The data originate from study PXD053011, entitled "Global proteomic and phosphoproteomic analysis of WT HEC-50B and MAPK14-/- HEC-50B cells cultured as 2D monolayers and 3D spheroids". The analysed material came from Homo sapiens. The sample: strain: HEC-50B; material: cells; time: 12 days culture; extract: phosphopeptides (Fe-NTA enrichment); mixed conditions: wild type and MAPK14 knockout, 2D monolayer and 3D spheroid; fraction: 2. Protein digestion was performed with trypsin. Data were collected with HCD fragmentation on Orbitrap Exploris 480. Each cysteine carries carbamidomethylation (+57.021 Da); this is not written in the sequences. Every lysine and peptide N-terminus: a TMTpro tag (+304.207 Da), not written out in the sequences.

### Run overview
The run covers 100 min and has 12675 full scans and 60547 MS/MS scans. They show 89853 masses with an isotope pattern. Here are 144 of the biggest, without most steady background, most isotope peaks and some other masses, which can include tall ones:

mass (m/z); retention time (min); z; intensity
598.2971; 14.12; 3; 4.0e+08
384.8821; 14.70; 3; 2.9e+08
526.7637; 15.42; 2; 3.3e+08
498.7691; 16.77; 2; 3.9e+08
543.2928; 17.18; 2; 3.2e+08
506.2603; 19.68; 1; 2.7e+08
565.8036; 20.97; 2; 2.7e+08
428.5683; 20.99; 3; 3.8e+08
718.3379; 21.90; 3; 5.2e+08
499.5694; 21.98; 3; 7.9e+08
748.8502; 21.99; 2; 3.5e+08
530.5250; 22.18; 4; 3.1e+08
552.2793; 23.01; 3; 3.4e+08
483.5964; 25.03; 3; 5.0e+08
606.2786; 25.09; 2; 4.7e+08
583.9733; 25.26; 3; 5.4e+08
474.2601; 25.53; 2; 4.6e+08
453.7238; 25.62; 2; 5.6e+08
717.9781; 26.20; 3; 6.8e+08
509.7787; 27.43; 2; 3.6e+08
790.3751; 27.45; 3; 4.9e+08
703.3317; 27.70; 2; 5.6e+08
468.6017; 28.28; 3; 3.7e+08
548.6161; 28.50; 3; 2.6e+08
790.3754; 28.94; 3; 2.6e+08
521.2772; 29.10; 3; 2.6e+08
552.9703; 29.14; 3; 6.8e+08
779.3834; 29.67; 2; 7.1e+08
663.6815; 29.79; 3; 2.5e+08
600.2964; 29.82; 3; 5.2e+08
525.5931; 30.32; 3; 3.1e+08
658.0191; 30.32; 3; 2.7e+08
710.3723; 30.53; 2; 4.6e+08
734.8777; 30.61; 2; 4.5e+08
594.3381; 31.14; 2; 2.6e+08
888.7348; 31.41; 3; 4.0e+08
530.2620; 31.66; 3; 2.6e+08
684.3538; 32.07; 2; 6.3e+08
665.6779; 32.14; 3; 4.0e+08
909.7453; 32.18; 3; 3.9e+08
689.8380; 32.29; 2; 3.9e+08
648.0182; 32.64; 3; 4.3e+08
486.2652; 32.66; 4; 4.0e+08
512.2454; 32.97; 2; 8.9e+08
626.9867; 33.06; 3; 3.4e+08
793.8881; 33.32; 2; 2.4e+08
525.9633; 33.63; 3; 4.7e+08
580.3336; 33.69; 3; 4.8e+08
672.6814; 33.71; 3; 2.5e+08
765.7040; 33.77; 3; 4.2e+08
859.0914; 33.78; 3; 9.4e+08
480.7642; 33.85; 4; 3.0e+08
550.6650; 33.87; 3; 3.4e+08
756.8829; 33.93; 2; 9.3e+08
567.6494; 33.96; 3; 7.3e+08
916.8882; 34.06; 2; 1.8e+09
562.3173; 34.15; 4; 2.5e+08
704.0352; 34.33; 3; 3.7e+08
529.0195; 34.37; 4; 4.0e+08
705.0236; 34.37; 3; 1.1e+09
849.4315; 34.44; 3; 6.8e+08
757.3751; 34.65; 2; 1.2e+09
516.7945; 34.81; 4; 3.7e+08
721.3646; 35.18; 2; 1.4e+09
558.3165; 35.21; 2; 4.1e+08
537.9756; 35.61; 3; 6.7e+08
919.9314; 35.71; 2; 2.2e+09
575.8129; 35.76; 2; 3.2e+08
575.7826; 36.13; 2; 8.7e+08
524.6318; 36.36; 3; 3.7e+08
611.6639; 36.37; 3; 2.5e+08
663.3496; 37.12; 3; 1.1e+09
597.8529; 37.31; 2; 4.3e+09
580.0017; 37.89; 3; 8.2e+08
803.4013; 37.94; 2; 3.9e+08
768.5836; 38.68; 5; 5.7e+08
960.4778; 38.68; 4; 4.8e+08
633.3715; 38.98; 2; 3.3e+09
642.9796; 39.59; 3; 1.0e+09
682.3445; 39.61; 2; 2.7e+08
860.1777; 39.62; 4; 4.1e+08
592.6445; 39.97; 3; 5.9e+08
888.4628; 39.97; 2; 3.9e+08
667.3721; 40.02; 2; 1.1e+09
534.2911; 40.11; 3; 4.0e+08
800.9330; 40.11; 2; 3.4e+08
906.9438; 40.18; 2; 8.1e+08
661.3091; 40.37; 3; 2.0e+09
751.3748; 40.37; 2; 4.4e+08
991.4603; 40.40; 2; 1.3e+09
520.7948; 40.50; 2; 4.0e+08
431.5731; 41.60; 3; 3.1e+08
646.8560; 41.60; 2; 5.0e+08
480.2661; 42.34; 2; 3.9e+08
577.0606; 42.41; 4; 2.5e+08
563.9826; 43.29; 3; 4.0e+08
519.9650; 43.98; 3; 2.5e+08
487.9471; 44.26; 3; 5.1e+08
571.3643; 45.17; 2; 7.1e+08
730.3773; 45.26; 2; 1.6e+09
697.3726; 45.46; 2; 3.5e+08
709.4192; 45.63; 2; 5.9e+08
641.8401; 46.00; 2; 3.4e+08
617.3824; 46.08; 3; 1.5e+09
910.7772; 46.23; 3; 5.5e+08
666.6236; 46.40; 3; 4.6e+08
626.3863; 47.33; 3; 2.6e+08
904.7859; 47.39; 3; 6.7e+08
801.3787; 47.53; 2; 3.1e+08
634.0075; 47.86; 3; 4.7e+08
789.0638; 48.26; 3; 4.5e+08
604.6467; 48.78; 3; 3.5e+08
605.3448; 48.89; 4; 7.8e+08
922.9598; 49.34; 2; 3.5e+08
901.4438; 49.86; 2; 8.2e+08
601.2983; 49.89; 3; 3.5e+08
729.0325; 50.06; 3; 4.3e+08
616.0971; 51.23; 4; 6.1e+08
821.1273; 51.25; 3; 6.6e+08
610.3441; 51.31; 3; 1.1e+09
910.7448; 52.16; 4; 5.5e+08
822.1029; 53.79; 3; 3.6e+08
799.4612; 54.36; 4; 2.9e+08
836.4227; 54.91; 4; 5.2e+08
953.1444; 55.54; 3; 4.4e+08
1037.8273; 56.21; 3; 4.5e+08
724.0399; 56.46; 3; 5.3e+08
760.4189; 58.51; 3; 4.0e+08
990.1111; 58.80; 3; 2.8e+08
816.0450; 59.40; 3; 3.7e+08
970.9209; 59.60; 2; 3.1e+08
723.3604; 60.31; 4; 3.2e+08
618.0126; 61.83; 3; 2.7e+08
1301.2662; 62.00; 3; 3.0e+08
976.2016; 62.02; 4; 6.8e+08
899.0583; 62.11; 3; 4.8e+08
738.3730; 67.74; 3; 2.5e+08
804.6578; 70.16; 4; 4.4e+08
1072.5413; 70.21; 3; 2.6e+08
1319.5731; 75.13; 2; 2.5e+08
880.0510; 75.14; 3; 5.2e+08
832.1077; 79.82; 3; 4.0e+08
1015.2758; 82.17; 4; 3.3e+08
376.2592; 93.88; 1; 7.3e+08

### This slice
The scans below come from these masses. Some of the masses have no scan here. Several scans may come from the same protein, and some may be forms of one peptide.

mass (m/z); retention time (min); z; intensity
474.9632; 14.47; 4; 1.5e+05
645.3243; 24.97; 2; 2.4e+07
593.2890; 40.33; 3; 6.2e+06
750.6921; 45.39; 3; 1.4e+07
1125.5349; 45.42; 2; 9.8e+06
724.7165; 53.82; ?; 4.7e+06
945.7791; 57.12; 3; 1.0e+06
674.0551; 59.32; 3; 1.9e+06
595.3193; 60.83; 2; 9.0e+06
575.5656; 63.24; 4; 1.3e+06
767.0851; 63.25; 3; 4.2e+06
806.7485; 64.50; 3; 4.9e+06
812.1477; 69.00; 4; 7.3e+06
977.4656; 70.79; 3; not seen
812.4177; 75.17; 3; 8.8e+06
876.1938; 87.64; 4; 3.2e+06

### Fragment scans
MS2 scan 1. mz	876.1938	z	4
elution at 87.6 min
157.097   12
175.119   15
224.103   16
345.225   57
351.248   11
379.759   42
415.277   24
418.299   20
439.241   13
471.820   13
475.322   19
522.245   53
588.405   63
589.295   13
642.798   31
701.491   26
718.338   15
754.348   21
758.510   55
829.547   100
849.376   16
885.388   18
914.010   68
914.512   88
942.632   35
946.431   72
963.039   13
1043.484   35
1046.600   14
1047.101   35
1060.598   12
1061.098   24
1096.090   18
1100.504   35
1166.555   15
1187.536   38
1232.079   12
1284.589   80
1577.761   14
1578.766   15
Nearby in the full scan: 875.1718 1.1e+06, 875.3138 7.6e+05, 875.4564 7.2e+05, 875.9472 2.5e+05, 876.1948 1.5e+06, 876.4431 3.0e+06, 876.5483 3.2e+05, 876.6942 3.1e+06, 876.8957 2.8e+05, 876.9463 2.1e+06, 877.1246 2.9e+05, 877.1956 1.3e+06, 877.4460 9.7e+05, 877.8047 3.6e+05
Rank 1: LGLLGALMAEDGVRGS(ph)PPVPSGPPMEEDGLR
Est. probability: 0.99
Protein: Sentrin-specific protease 3 (SENP3, Q9H4L4)
Fragment ions:
157.097   12 (int. GV)
175.119   15 (y1+)
224.103   16 (n/a)
345.225   57 (y3+)
351.248   11 (n/a)
379.759   42 (n/a)
415.277   24 (n/a)
418.299   20 (b1+)
439.241   13 (n/a)
471.820   13 (n/a)
475.322   19 (b2+)
522.245   53 (y9++)
588.405   63 (b3+)
589.295   13 (y5+)
642.798   31 (y12++)
701.491   26 (b4+)
718.338   15 (y6+)
754.348   21 (n/a)
758.510   55 (b5+)
829.547   100 (b6+)
849.376   16 (y7+)
885.388   18 (n/a)
914.010   68 (b16-H3PO4++)
914.512   88 (b16-H3PO4++ M+1)
942.632   35 (b7+)
946.431   72 (y8+)
963.039   13 (n/a)
1043.484   35 (y9+)
1046.600   14 (n/a)
1047.101   35 (n/a)
1060.598   12 (b19-H3PO4++)
1061.098   24 (b19-H3PO4++ M+1)
1096.090   18 (n/a)
1100.504   35 (y10+)
1166.555   15 (n/a)
1187.536   38 (y11+)
1232.079   12 (n/a)
1284.589   80 (y12+)
1577.761   14 (y15+)
1578.766   15 (y15+ M+1)

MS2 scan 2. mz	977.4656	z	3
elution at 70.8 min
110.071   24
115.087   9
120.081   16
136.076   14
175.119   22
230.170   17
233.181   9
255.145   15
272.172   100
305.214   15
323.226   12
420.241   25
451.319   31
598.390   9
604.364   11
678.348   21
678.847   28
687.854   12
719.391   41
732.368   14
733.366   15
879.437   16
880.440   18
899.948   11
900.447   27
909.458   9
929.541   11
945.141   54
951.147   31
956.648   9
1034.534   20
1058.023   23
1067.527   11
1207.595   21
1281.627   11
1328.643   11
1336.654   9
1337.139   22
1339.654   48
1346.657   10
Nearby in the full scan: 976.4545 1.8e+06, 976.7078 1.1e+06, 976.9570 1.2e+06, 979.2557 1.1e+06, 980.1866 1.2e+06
Rank 1: DALDLSDINSEPPRGS(ph)FPSFEPR
Est. probability: 0.85
Protein: Membrane-associated tyrosine- and threonine-specific cdc2-inhibitory kinase (PKMYT1, Q99640)
Fragment ions:
110.071   24 (n/a)
115.087   9 (n/a)
120.081   16 (Imm-F)
136.076   14 (n/a)
175.119   22 (y1+)
230.170   17 (n/a)
233.181   9 (n/a)
255.145   15 (y2-NH3+)
272.172   100 (y2+)
305.214   15 (cleaved tag)
323.226   12 (n/a)
420.241   25 (b1+)
451.319   31 (n/a)
598.390   9 (n/a)
604.364   11 (b3+)
678.348   21 (y12-H3PO4++)
678.847   28 (y12-H3PO4++ M+1)
687.854   12 (n/a)
719.391   41 (b4+)
732.368   14 (y6+)
733.366   15 (n/a)
879.437   16 (y7+)
880.440   18 (n/a)
899.948   11 (y16-H3PO4++)
900.447   27 (n/a)
909.458   9 (n/a)
929.541   11 (n/a)
945.141   54 (n/a)
951.147   31 (n/a)
956.648   9 (n/a)
1034.534   20 (b7+)
1058.023   23 (n/a)
1067.527   11 (n/a)
1207.595   21 (n/a)
1281.627   11 (n/a)
1328.643   11 (n/a)
1336.654   9 (n/a)
1337.139   22 (n/a)
1339.654   48 (n/a)
1346.657   10 (n/a)

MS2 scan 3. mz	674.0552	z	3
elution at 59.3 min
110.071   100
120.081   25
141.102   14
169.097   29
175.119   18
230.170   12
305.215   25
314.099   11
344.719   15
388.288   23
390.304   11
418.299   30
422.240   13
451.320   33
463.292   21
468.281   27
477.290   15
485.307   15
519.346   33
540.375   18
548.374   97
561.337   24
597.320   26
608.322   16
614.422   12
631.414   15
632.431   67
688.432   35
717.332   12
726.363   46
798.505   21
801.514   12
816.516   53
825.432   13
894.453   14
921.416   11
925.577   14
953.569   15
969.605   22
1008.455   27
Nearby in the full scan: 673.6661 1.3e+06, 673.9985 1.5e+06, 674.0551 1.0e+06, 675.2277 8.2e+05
Rank 1: ITLPSHPALGT(ph)PK
Est. probability: 0.99
Protein: Histone deacetylase complex subunit SAP130 (SAP130, Q9H0E3)
Fragment ions:
110.071   100 (Imm-H)
120.081   25 (n/a)
141.102   14 (int. PA-CO)
169.097   29 (int. PA)
175.119   18 (n/a)
230.170   12 (n/a)
305.215   25 (cleaved tag)
314.099   11 (n/a)
344.719   15 (y4-H3PO4++)
388.288   23 (n/a)
390.304   11 (a1+)
418.299   30 (b1+)
422.240   13 (n/a)
451.320   33 (y1+)
463.292   21 (n/a)
468.281   27 (b6-H2O++)
477.290   15 (b6++)
485.307   15 (y7-H3PO4++)
519.346   33 (b2+)
540.375   18 (n/a)
548.374   97 (y2+)
561.337   24 (b8++)
597.320   26 (n/a)
608.322   16 (n/a)
614.422   12 (b3-H2O+)
631.414   15 (y3-H3PO4+)
632.431   67 (b3+)
688.432   35 (y4-H3PO4+)
717.332   12 (n/a)
726.363   46 (n/a)
798.505   21 (b5-H2O+)
801.514   12 (y5-H3PO4+)
816.516   53 (b5+)
825.432   13 (n/a)
894.453   14 (n/a)
921.416   11 (n/a)
925.577   14 (a6+)
953.569   15 (b6+)
969.605   22 (y7-H3PO4+)
1008.455   27 (n/a)

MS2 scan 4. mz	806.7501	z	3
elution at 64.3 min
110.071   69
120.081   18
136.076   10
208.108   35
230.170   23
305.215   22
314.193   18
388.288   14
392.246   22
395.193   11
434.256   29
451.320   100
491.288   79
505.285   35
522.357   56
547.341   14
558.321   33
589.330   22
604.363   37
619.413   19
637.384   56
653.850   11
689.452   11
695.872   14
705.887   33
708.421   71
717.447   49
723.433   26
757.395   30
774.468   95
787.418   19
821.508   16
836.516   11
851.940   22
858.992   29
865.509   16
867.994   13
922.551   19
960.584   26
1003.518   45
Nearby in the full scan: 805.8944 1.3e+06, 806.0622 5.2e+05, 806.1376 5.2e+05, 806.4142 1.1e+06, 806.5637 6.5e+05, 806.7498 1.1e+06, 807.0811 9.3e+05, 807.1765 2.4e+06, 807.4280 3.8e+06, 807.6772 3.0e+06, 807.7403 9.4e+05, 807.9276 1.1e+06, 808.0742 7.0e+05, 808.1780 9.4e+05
Rank 1: ELGLGCS(ph)PPAETLADAK selected as M+1
Est. probability: 0.99
Protein: Katanin-interacting protein (KATNIP, O60303)
Fragment ions:
110.071   69 (n/a)
120.081   18 (n/a)
136.076   10 (n/a)
208.108   35 (n/a)
230.170   23 (n/a)
305.215   22 (cleaved tag)
314.193   18 (n/a)
388.288   14 (n/a)
392.246   22 (n/a)
395.193   11 (int. PPAE)
434.256   29 (b1+)
451.320   100 (y1+)
491.288   79 (n/a)
505.285   35 (n/a)
522.357   56 (y2+)
547.341   14 (b2+)
558.321   33 (n/a)
589.330   22 (n/a)
604.363   37 (b3+)
619.413   19 (n/a)
637.384   56 (y3+)
653.850   11 (n/a)
689.452   11 (a4+)
695.872   14 (n/a)
705.887   33 (n/a)
708.421   71 (y4+)
717.447   49 (b4+)
723.433   26 (n/a)
757.395   30 (n/a)
774.468   95 (b5+)
787.418   19 (n/a)
821.508   16 (y5+)
836.516   11 (n/a)
851.940   22 (n/a)
858.992   29 (n/a)
865.509   16 (n/a)
867.994   13 (n/a)
922.551   19 (y6+)
960.584   26 (n/a)
1003.518   45 (b7-H3PO4+)

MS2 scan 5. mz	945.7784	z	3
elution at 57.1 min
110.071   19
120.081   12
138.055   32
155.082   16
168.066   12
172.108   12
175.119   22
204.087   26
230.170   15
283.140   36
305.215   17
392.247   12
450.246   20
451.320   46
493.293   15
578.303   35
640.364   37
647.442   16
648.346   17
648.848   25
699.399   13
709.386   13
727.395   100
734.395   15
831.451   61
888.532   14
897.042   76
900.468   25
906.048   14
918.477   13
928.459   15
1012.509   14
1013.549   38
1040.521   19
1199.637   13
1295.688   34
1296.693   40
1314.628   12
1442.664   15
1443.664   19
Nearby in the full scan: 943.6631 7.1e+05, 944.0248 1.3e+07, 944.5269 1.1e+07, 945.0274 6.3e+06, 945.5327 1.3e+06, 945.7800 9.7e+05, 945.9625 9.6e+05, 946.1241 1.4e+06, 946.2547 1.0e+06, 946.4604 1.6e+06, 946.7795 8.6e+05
Rank 1: STFSPTDSGEEPGQLS(ph)PGVQFQR
Est. probability: 0.99
Protein: Cyclin-dependent kinase 18 (CDK18, Q07002)
Fragment ions:
110.071   19 (n/a)
120.081   12 (Imm-F)
138.055   32 (n/a)
155.082   16 (int. PG)
168.066   12 (n/a)
172.108   12 (n/a)
175.119   22 (y1+)
204.087   26 (n/a)
230.170   15 (n/a)
283.140   36 (int. PGQ)
305.215   17 (cleaved tag)
392.247   12 (b1+)
450.246   20 (y3+)
451.320   46 (n/a)
493.293   15 (b2+)
578.303   35 (y4+)
640.364   37 (b3+)
647.442   16 (n/a)
648.346   17 (y12-H3PO4++)
648.848   25 (y12-H3PO4++ M+1)
699.399   13 (a4+)
709.386   13 (b4-H2O+)
727.395   100 (b4+)
734.395   15 (y6+)
831.451   61 (y7+)
888.532   14 (n/a)
897.042   76 (n/a)
900.468   25 (y8-H3PO4+)
906.048   14 (n/a)
918.477   13 (n/a)
928.459   15 (n/a)
1012.509   14 (n/a)
1013.549   38 (y9-H3PO4+)
1040.521   19 (b7+)
1199.637   13 (n/a)
1295.688   34 (y12-H3PO4+)
1296.693   40 (y12-H3PO4+ M+1)
1314.628   12 (n/a)
1442.664   15 (b11+)
1443.664   19 (b11+ M+1)

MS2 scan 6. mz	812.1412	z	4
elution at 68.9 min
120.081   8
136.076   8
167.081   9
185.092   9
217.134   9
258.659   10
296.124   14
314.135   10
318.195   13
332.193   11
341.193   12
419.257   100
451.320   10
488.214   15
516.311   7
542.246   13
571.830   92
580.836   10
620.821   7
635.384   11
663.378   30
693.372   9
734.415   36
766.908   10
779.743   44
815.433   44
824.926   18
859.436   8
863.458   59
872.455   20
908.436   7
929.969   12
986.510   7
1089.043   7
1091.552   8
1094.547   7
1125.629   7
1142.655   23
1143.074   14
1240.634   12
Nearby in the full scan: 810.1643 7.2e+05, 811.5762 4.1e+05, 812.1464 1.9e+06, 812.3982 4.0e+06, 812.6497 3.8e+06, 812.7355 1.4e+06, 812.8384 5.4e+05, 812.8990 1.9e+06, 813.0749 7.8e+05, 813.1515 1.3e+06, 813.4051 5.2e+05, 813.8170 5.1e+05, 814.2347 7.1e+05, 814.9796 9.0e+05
Rank 1: NPFAEPSELDNPFQDPAVIQHRPS(ph)R
Est. probability: 0.90
Protein: Secretory carrier-associated membrane protein 3 (SCAMP3, O14828)
Fragment ions:
120.081   8 (Imm-F)
136.076   8 (n/a)
167.081   9 (int. PS-H2O)
185.092   9 (int. PS)
217.134   9 (n/a)
258.659   10 (n/a)
296.124   14 (int. EPS-H2O)
314.135   10 (int. EPS)
318.195   13 (n/a)
332.193   11 (n/a)
341.193   12 (y3-H3PO4+)
419.257   100 (b1+)
451.320   10 (n/a)
488.214   15 (int. PFQD)
516.311   7 (b2+)
542.246   13 (int. PSELD)
571.830   92 (y10-H3PO4++)
580.836   10 (n/a)
620.821   7 (y10++)
635.384   11 (a3+)
663.378   30 (b3+)
693.372   9 (y12-H3PO4++)
734.415   36 (b4+)
766.908   10 (y13-H3PO4++)
779.743   44 (n/a)
815.433   44 (y14-H3PO4++)
824.926   18 (n/a)
859.436   8 (n/a)
863.458   59 (b5+)
872.455   20 (y15-H3PO4++)
908.436   7 (n/a)
929.969   12 (y16-H3PO4++)
986.510   7 (y17-H3PO4++)
1089.043   7 (n/a)
1091.552   8 (n/a)
1094.547   7 (y19-H3PO4++)
1125.629   7 (n/a)
1142.655   23 (y10-H3PO4+)
1143.074   14 (y20-H3PO4++)
1240.634   12 (y10+)

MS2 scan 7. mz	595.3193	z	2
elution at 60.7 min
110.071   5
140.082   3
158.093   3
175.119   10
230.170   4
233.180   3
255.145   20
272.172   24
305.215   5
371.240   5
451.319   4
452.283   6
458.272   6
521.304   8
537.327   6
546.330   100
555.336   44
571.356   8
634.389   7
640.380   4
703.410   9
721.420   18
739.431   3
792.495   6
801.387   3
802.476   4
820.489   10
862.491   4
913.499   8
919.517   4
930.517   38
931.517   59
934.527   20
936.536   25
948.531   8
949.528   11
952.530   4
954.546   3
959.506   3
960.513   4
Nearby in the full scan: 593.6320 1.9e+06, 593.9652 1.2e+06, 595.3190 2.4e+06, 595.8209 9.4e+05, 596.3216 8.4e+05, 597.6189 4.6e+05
Rank 1: FS(ph)LSVPR
Est. probability: 0.99
Protein: Cyclin-dependent kinase 18 (CDK18, Q07002)
Fragment ions:
110.071   5 (n/a)
140.082   3 (n/a)
158.093   3 (y1-NH3+)
175.119   10 (y1+)
230.170   4 (n/a)
233.180   3 (n/a)
255.145   20 (y2-NH3+)
272.172   24 (y2+)
305.215   5 (cleaved tag)
371.240   5 (y3+)
451.319   4 (n/a)
452.283   6 (b1+)
458.272   6 (y4+)
521.304   8 (b2-H3PO4+)
537.327   6 (n/a)
546.330   100 (precursor-H3PO4++)
555.336   44 (n/a)
571.356   8 (y5+)
634.389   7 (b3-H3PO4+)
640.380   4 (y6-H3PO4+)
703.410   9 (n/a)
721.420   18 (b4-H3PO4+)
739.431   3 (n/a)
792.495   6 (n/a)
801.387   3 (b4-H2O+)
802.476   4 (n/a)
820.489   10 (b5-H3PO4+)
862.491   4 (n/a)
913.499   8 (n/a)
919.517   4 (n/a)
930.517   38 (n/a)
931.517   59 (n/a)
934.527   20 (n/a)
936.536   25 (n/a)
948.531   8 (n/a)
949.528   11 (n/a)
952.530   4 (n/a)
954.546   3 (n/a)
959.506   3 (n/a)
960.513   4 (n/a)

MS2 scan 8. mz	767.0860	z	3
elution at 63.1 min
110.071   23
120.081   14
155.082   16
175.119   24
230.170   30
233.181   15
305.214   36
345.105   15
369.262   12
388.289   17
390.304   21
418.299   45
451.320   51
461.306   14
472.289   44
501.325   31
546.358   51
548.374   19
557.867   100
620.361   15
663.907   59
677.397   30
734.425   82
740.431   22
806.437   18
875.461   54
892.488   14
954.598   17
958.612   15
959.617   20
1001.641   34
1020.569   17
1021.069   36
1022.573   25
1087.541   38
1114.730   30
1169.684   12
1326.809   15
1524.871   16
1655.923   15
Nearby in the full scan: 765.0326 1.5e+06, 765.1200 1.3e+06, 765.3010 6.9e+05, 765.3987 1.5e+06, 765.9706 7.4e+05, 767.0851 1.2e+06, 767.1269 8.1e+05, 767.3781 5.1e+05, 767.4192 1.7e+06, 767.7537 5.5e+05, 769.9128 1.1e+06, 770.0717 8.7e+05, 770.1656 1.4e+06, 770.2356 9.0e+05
Rank 1: LQMES(ph)PDLPKPLSR
Est. probability: 0.99
Protein: Cyclin-dependent kinase 18 (CDK18, Q07002)
Fragment ions:
110.071   23 (n/a)
120.081   14 (n/a)
155.082   16 (n/a)
175.119   24 (y1+)
230.170   30 (n/a)
233.181   15 (n/a)
305.214   36 (cleaved tag)
345.105   15 (n/a)
369.262   12 (n/a)
388.289   17 (n/a)
390.304   21 (a1+)
418.299   45 (b1+)
451.320   51 (n/a)
461.306   14 (n/a)
472.289   44 (y4+)
501.325   31 (y6++)
546.358   51 (b2+)
548.374   19 (n/a)
557.867   100 (y7++)
620.361   15 (n/a)
663.907   59 (y9++)
677.397   30 (b3+)
734.425   82 (precursor-H3PO4+++)
740.431   22 (n/a)
806.437   18 (b4+)
875.461   54 (b5-H3PO4+)
892.488   14 (y13-H3PO4++)
954.598   17 (n/a)
958.612   15 (n/a)
959.617   20 (n/a)
1001.641   34 (y6+)
1020.569   17 (n/a)
1021.069   36 (n/a)
1022.573   25 (n/a)
1087.541   38 (b7-H3PO4+)
1114.730   30 (y7+)
1169.684   12 (n/a)
1326.809   15 (y9+)
1524.871   16 (y11-H3PO4+)
1655.923   15 (y12-H3PO4+)

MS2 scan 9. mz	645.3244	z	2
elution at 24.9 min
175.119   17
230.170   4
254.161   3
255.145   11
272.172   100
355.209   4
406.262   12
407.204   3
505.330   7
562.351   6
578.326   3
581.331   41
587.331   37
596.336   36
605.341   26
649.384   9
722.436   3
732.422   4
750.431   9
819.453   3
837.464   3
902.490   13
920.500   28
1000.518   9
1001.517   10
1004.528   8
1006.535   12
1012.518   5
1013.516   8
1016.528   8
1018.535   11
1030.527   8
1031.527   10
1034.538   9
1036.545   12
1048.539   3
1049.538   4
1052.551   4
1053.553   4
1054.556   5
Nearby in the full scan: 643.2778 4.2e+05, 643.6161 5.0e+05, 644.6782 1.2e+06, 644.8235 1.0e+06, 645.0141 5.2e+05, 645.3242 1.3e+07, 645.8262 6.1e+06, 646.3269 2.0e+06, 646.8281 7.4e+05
Rank 1: TVGSTST(ph)PR
Est. probability: 0.99
Protein: Membrane-associated tyrosine- and threonine-specific cdc2-inhibitory kinase (PKMYT1, Q99640)
Fragment ions:
175.119   17 (y1+)
230.170   4 (n/a)
254.161   3 (y2-H2O+)
255.145   11 (y2-NH3+)
272.172   100 (y2+)
355.209   4 (y3-H3PO4+)
406.262   12 (b1+)
407.204   3 (n/a)
505.330   7 (b2+)
562.351   6 (b3+)
578.326   3 (n/a)
581.331   41 (n/a)
587.331   37 (n/a)
596.336   36 (precursor-H3PO4++)
605.341   26 (n/a)
649.384   9 (b4+)
722.436   3 (a5+)
732.422   4 (b5-H2O+)
750.431   9 (b5+)
819.453   3 (b6-H2O+)
837.464   3 (b6+)
902.490   13 (n/a)
920.500   28 (b7-H3PO4+)
1000.518   9 (n/a)
1001.517   10 (n/a)
1004.528   8 (n/a)
1006.535   12 (n/a)
1012.518   5 (n/a)
1013.516   8 (n/a)
1016.528   8 (n/a)
1018.535   11 (n/a)
1030.527   8 (n/a)
1031.527   10 (n/a)
1034.538   9 (n/a)
1036.545   12 (n/a)
1048.539   3 (n/a)
1049.538   4 (n/a)
1052.551   4 (n/a)
1053.553   4 (n/a)
1054.556   5 (n/a)

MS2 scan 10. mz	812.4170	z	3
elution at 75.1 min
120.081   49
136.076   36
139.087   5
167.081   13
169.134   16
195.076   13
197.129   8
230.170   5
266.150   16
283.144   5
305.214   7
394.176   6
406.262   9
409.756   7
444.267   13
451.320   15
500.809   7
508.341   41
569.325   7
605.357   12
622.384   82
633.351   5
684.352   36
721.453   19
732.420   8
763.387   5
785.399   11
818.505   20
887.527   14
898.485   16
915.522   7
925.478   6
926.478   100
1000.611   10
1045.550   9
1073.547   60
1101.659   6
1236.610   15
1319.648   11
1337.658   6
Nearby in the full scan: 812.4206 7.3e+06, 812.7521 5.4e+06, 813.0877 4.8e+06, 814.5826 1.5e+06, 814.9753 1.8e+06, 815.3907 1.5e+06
Rank 1: TYDEIFYTLS(ph)PVNGK
Est. probability: 0.99
Protein: EH domain-containing protein 1 (EHD1, Q9H4M9)
Fragment ions:
120.081   49 (Imm-F)
136.076   36 (Imm-Y)
139.087   5 (n/a)
167.081   13 (n/a)
169.134   16 (int. PV-CO)
195.076   13 (n/a)
197.129   8 (int. PV)
230.170   5 (n/a)
266.150   16 (n/a)
283.144   5 (n/a)
305.214   7 (cleaved tag)
394.176   6 (n/a)
406.262   9 (b1+)
409.756   7 (y5++)
444.267   13 (y6-H3PO4++)
451.320   15 (y1+)
500.809   7 (y7-H3PO4++)
508.341   41 (y2+)
569.325   7 (b2+)
605.357   12 (y3-NH3+)
622.384   82 (y3+)
633.351   5 (n/a)
684.352   36 (b3+)
721.453   19 (y4+)
732.420   8 (n/a)
763.387   5 (n/a)
785.399   11 (n/a)
818.505   20 (y5+)
887.527   14 (y6-H3PO4+)
898.485   16 (a5+)
915.522   7 (n/a)
925.478   6 (n/a)
926.478   100 (b5+)
1000.611   10 (y7-H3PO4+)
1045.550   9 (a6+)
1073.547   60 (b6+)
1101.659   6 (y8-H3PO4+)
1236.610   15 (b7+)
1319.648   11 (b8-H2O+)
1337.658   6 (b8+)

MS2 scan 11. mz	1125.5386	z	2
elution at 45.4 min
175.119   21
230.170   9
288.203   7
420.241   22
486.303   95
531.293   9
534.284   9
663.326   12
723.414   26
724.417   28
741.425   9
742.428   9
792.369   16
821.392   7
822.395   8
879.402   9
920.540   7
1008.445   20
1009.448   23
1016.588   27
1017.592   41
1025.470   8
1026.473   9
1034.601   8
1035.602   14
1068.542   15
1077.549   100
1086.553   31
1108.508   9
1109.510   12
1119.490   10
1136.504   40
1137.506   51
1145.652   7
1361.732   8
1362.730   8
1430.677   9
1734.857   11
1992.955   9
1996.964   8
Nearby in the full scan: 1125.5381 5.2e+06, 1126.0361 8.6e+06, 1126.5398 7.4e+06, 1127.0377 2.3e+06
Rank 1: DNEESEQPPVPGT(ph)PTLR
Est. probability: 0.99
Protein: ATP-binding cassette sub-family C member 4 (ABCC4, O15439)
Fragment ions:
175.119   21 (y1+)
230.170   9 (n/a)
288.203   7 (y2+)
420.241   22 (b1+)
486.303   95 (y4+)
531.293   9 (n/a)
534.284   9 (b2+)
663.326   12 (b3+)
723.414   26 (y7-H3PO4+)
724.417   28 (n/a)
741.425   9 (n/a)
742.428   9 (n/a)
792.369   16 (b4+)
821.392   7 (y7+)
822.395   8 (n/a)
879.402   9 (b5+)
920.540   7 (n/a)
1008.445   20 (b6+)
1009.448   23 (b6+ M+1)
1016.588   27 (y10-H3PO4+)
1017.592   41 (n/a)
1025.470   8 (n/a)
1026.473   9 (n/a)
1034.601   8 (n/a)
1035.602   14 (n/a)
1068.542   15 (n/a)
1077.549   100 (n/a)
1086.553   31 (n/a)
1108.508   9 (a7+)
1109.510   12 (n/a)
1119.490   10 (n/a)
1136.504   40 (b7+)
1137.506   51 (b7+ M+1)
1145.652   7 (n/a)
1361.732   8 (n/a)
1362.730   8 (n/a)
1430.677   9 (n/a)
1734.857   11 (n/a)
1992.955   9 (n/a)
1996.964   8 (n/a)

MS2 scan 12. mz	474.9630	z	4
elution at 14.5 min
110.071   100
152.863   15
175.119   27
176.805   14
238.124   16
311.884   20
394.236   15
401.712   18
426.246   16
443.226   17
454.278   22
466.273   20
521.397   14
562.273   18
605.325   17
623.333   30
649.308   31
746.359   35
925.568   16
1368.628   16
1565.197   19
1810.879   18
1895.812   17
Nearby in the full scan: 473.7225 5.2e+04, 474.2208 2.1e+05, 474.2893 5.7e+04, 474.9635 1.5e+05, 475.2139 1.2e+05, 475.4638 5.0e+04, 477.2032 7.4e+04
Rank 1: SSGSHSHS(ph)PSSHYR
Est. probability: 0.70
Alternative assignments: SSGSHS(ph)HSPSSHYR (0.10)
Protein: Protein MTSS 1 (MTSS1, O43312), if the peptide is right
Fragment ions (top candidate):
110.071   100 (Imm-H)
152.863   15 (n/a)
175.119   27 (y1+)
176.805   14 (n/a)
238.124   16 (y3++)
311.884   20 (n/a)
394.236   15 (n/a)
401.712   18 (n/a)
426.246   16 (n/a)
443.226   17 (n/a)
454.278   22 (n/a)
466.273   20 (n/a)
521.397   14 (n/a)
562.273   18 (y4+)
605.325   17 (b4-H2O+)
623.333   30 (b4+)
649.308   31 (y5+)
746.359   35 (y6+)
925.568   16 (n/a)
1368.628   16 (n/a)
1565.197   19 (n/a)
1810.879   18 (n/a)
1895.812   17 (n/a)

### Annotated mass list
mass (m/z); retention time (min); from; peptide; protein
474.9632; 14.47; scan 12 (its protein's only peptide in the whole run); SSGSHSHS(ph)PSSHYR (uncertain); MTSS1, if the peptide is right (rests on one peptide)
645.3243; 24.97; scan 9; TVGSTST(ph)PR; PKMYT1
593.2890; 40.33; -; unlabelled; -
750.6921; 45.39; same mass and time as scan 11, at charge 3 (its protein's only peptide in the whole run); DNEESEQPPVPGT(ph)PTLR; ABCC4 (rests on one peptide)
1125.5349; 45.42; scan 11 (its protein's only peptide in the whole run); DNEESEQPPVPGT(ph)PTLR; ABCC4 (rests on one peptide)
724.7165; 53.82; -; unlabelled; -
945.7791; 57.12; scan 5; STFSPTDSGEEPGQLS(ph)PGVQFQR; CDK18
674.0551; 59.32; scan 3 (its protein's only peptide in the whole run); ITLPSHPALGT(ph)PK; SAP130 (rests on one peptide)
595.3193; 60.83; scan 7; FS(ph)LSVPR; CDK18
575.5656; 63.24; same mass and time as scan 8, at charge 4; LQMES(ph)PDLPKPLSR; CDK18
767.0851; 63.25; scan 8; LQMES(ph)PDLPKPLSR; CDK18
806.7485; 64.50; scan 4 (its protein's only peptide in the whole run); ELGLGCS(ph)PPAETLADAK selected as M+1; KATNIP (rests on one peptide)
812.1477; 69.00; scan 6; NPFAEPSELDNPFQDPAVIQHRPS(ph)R; SCAMP3
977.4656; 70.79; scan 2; DALDLSDINSEPPRGS(ph)FPSFEPR; PKMYT1
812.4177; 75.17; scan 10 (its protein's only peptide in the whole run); TYDEIFYTLS(ph)PVNGK; EHD1 (rests on one peptide)
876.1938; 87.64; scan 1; LGLLGALMAEDGVRGS(ph)PPVPSGPPMEEDGLR; SENP3

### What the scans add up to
- Scans 2 and 9: 2 peptides of Membrane-associated tyrosine- and threonine-specific cdc2-inhibitory kinase (PKMYT1, Q99640). These scans cover residues 449-457 and 464-486 of its 499 residues.
- Scans 5, 7 and 8: 3 peptides of Cyclin-dependent kinase 18 (CDK18, Q07002). These scans cover residues 13-19, 59-81 and 113-126 of its 474 residues.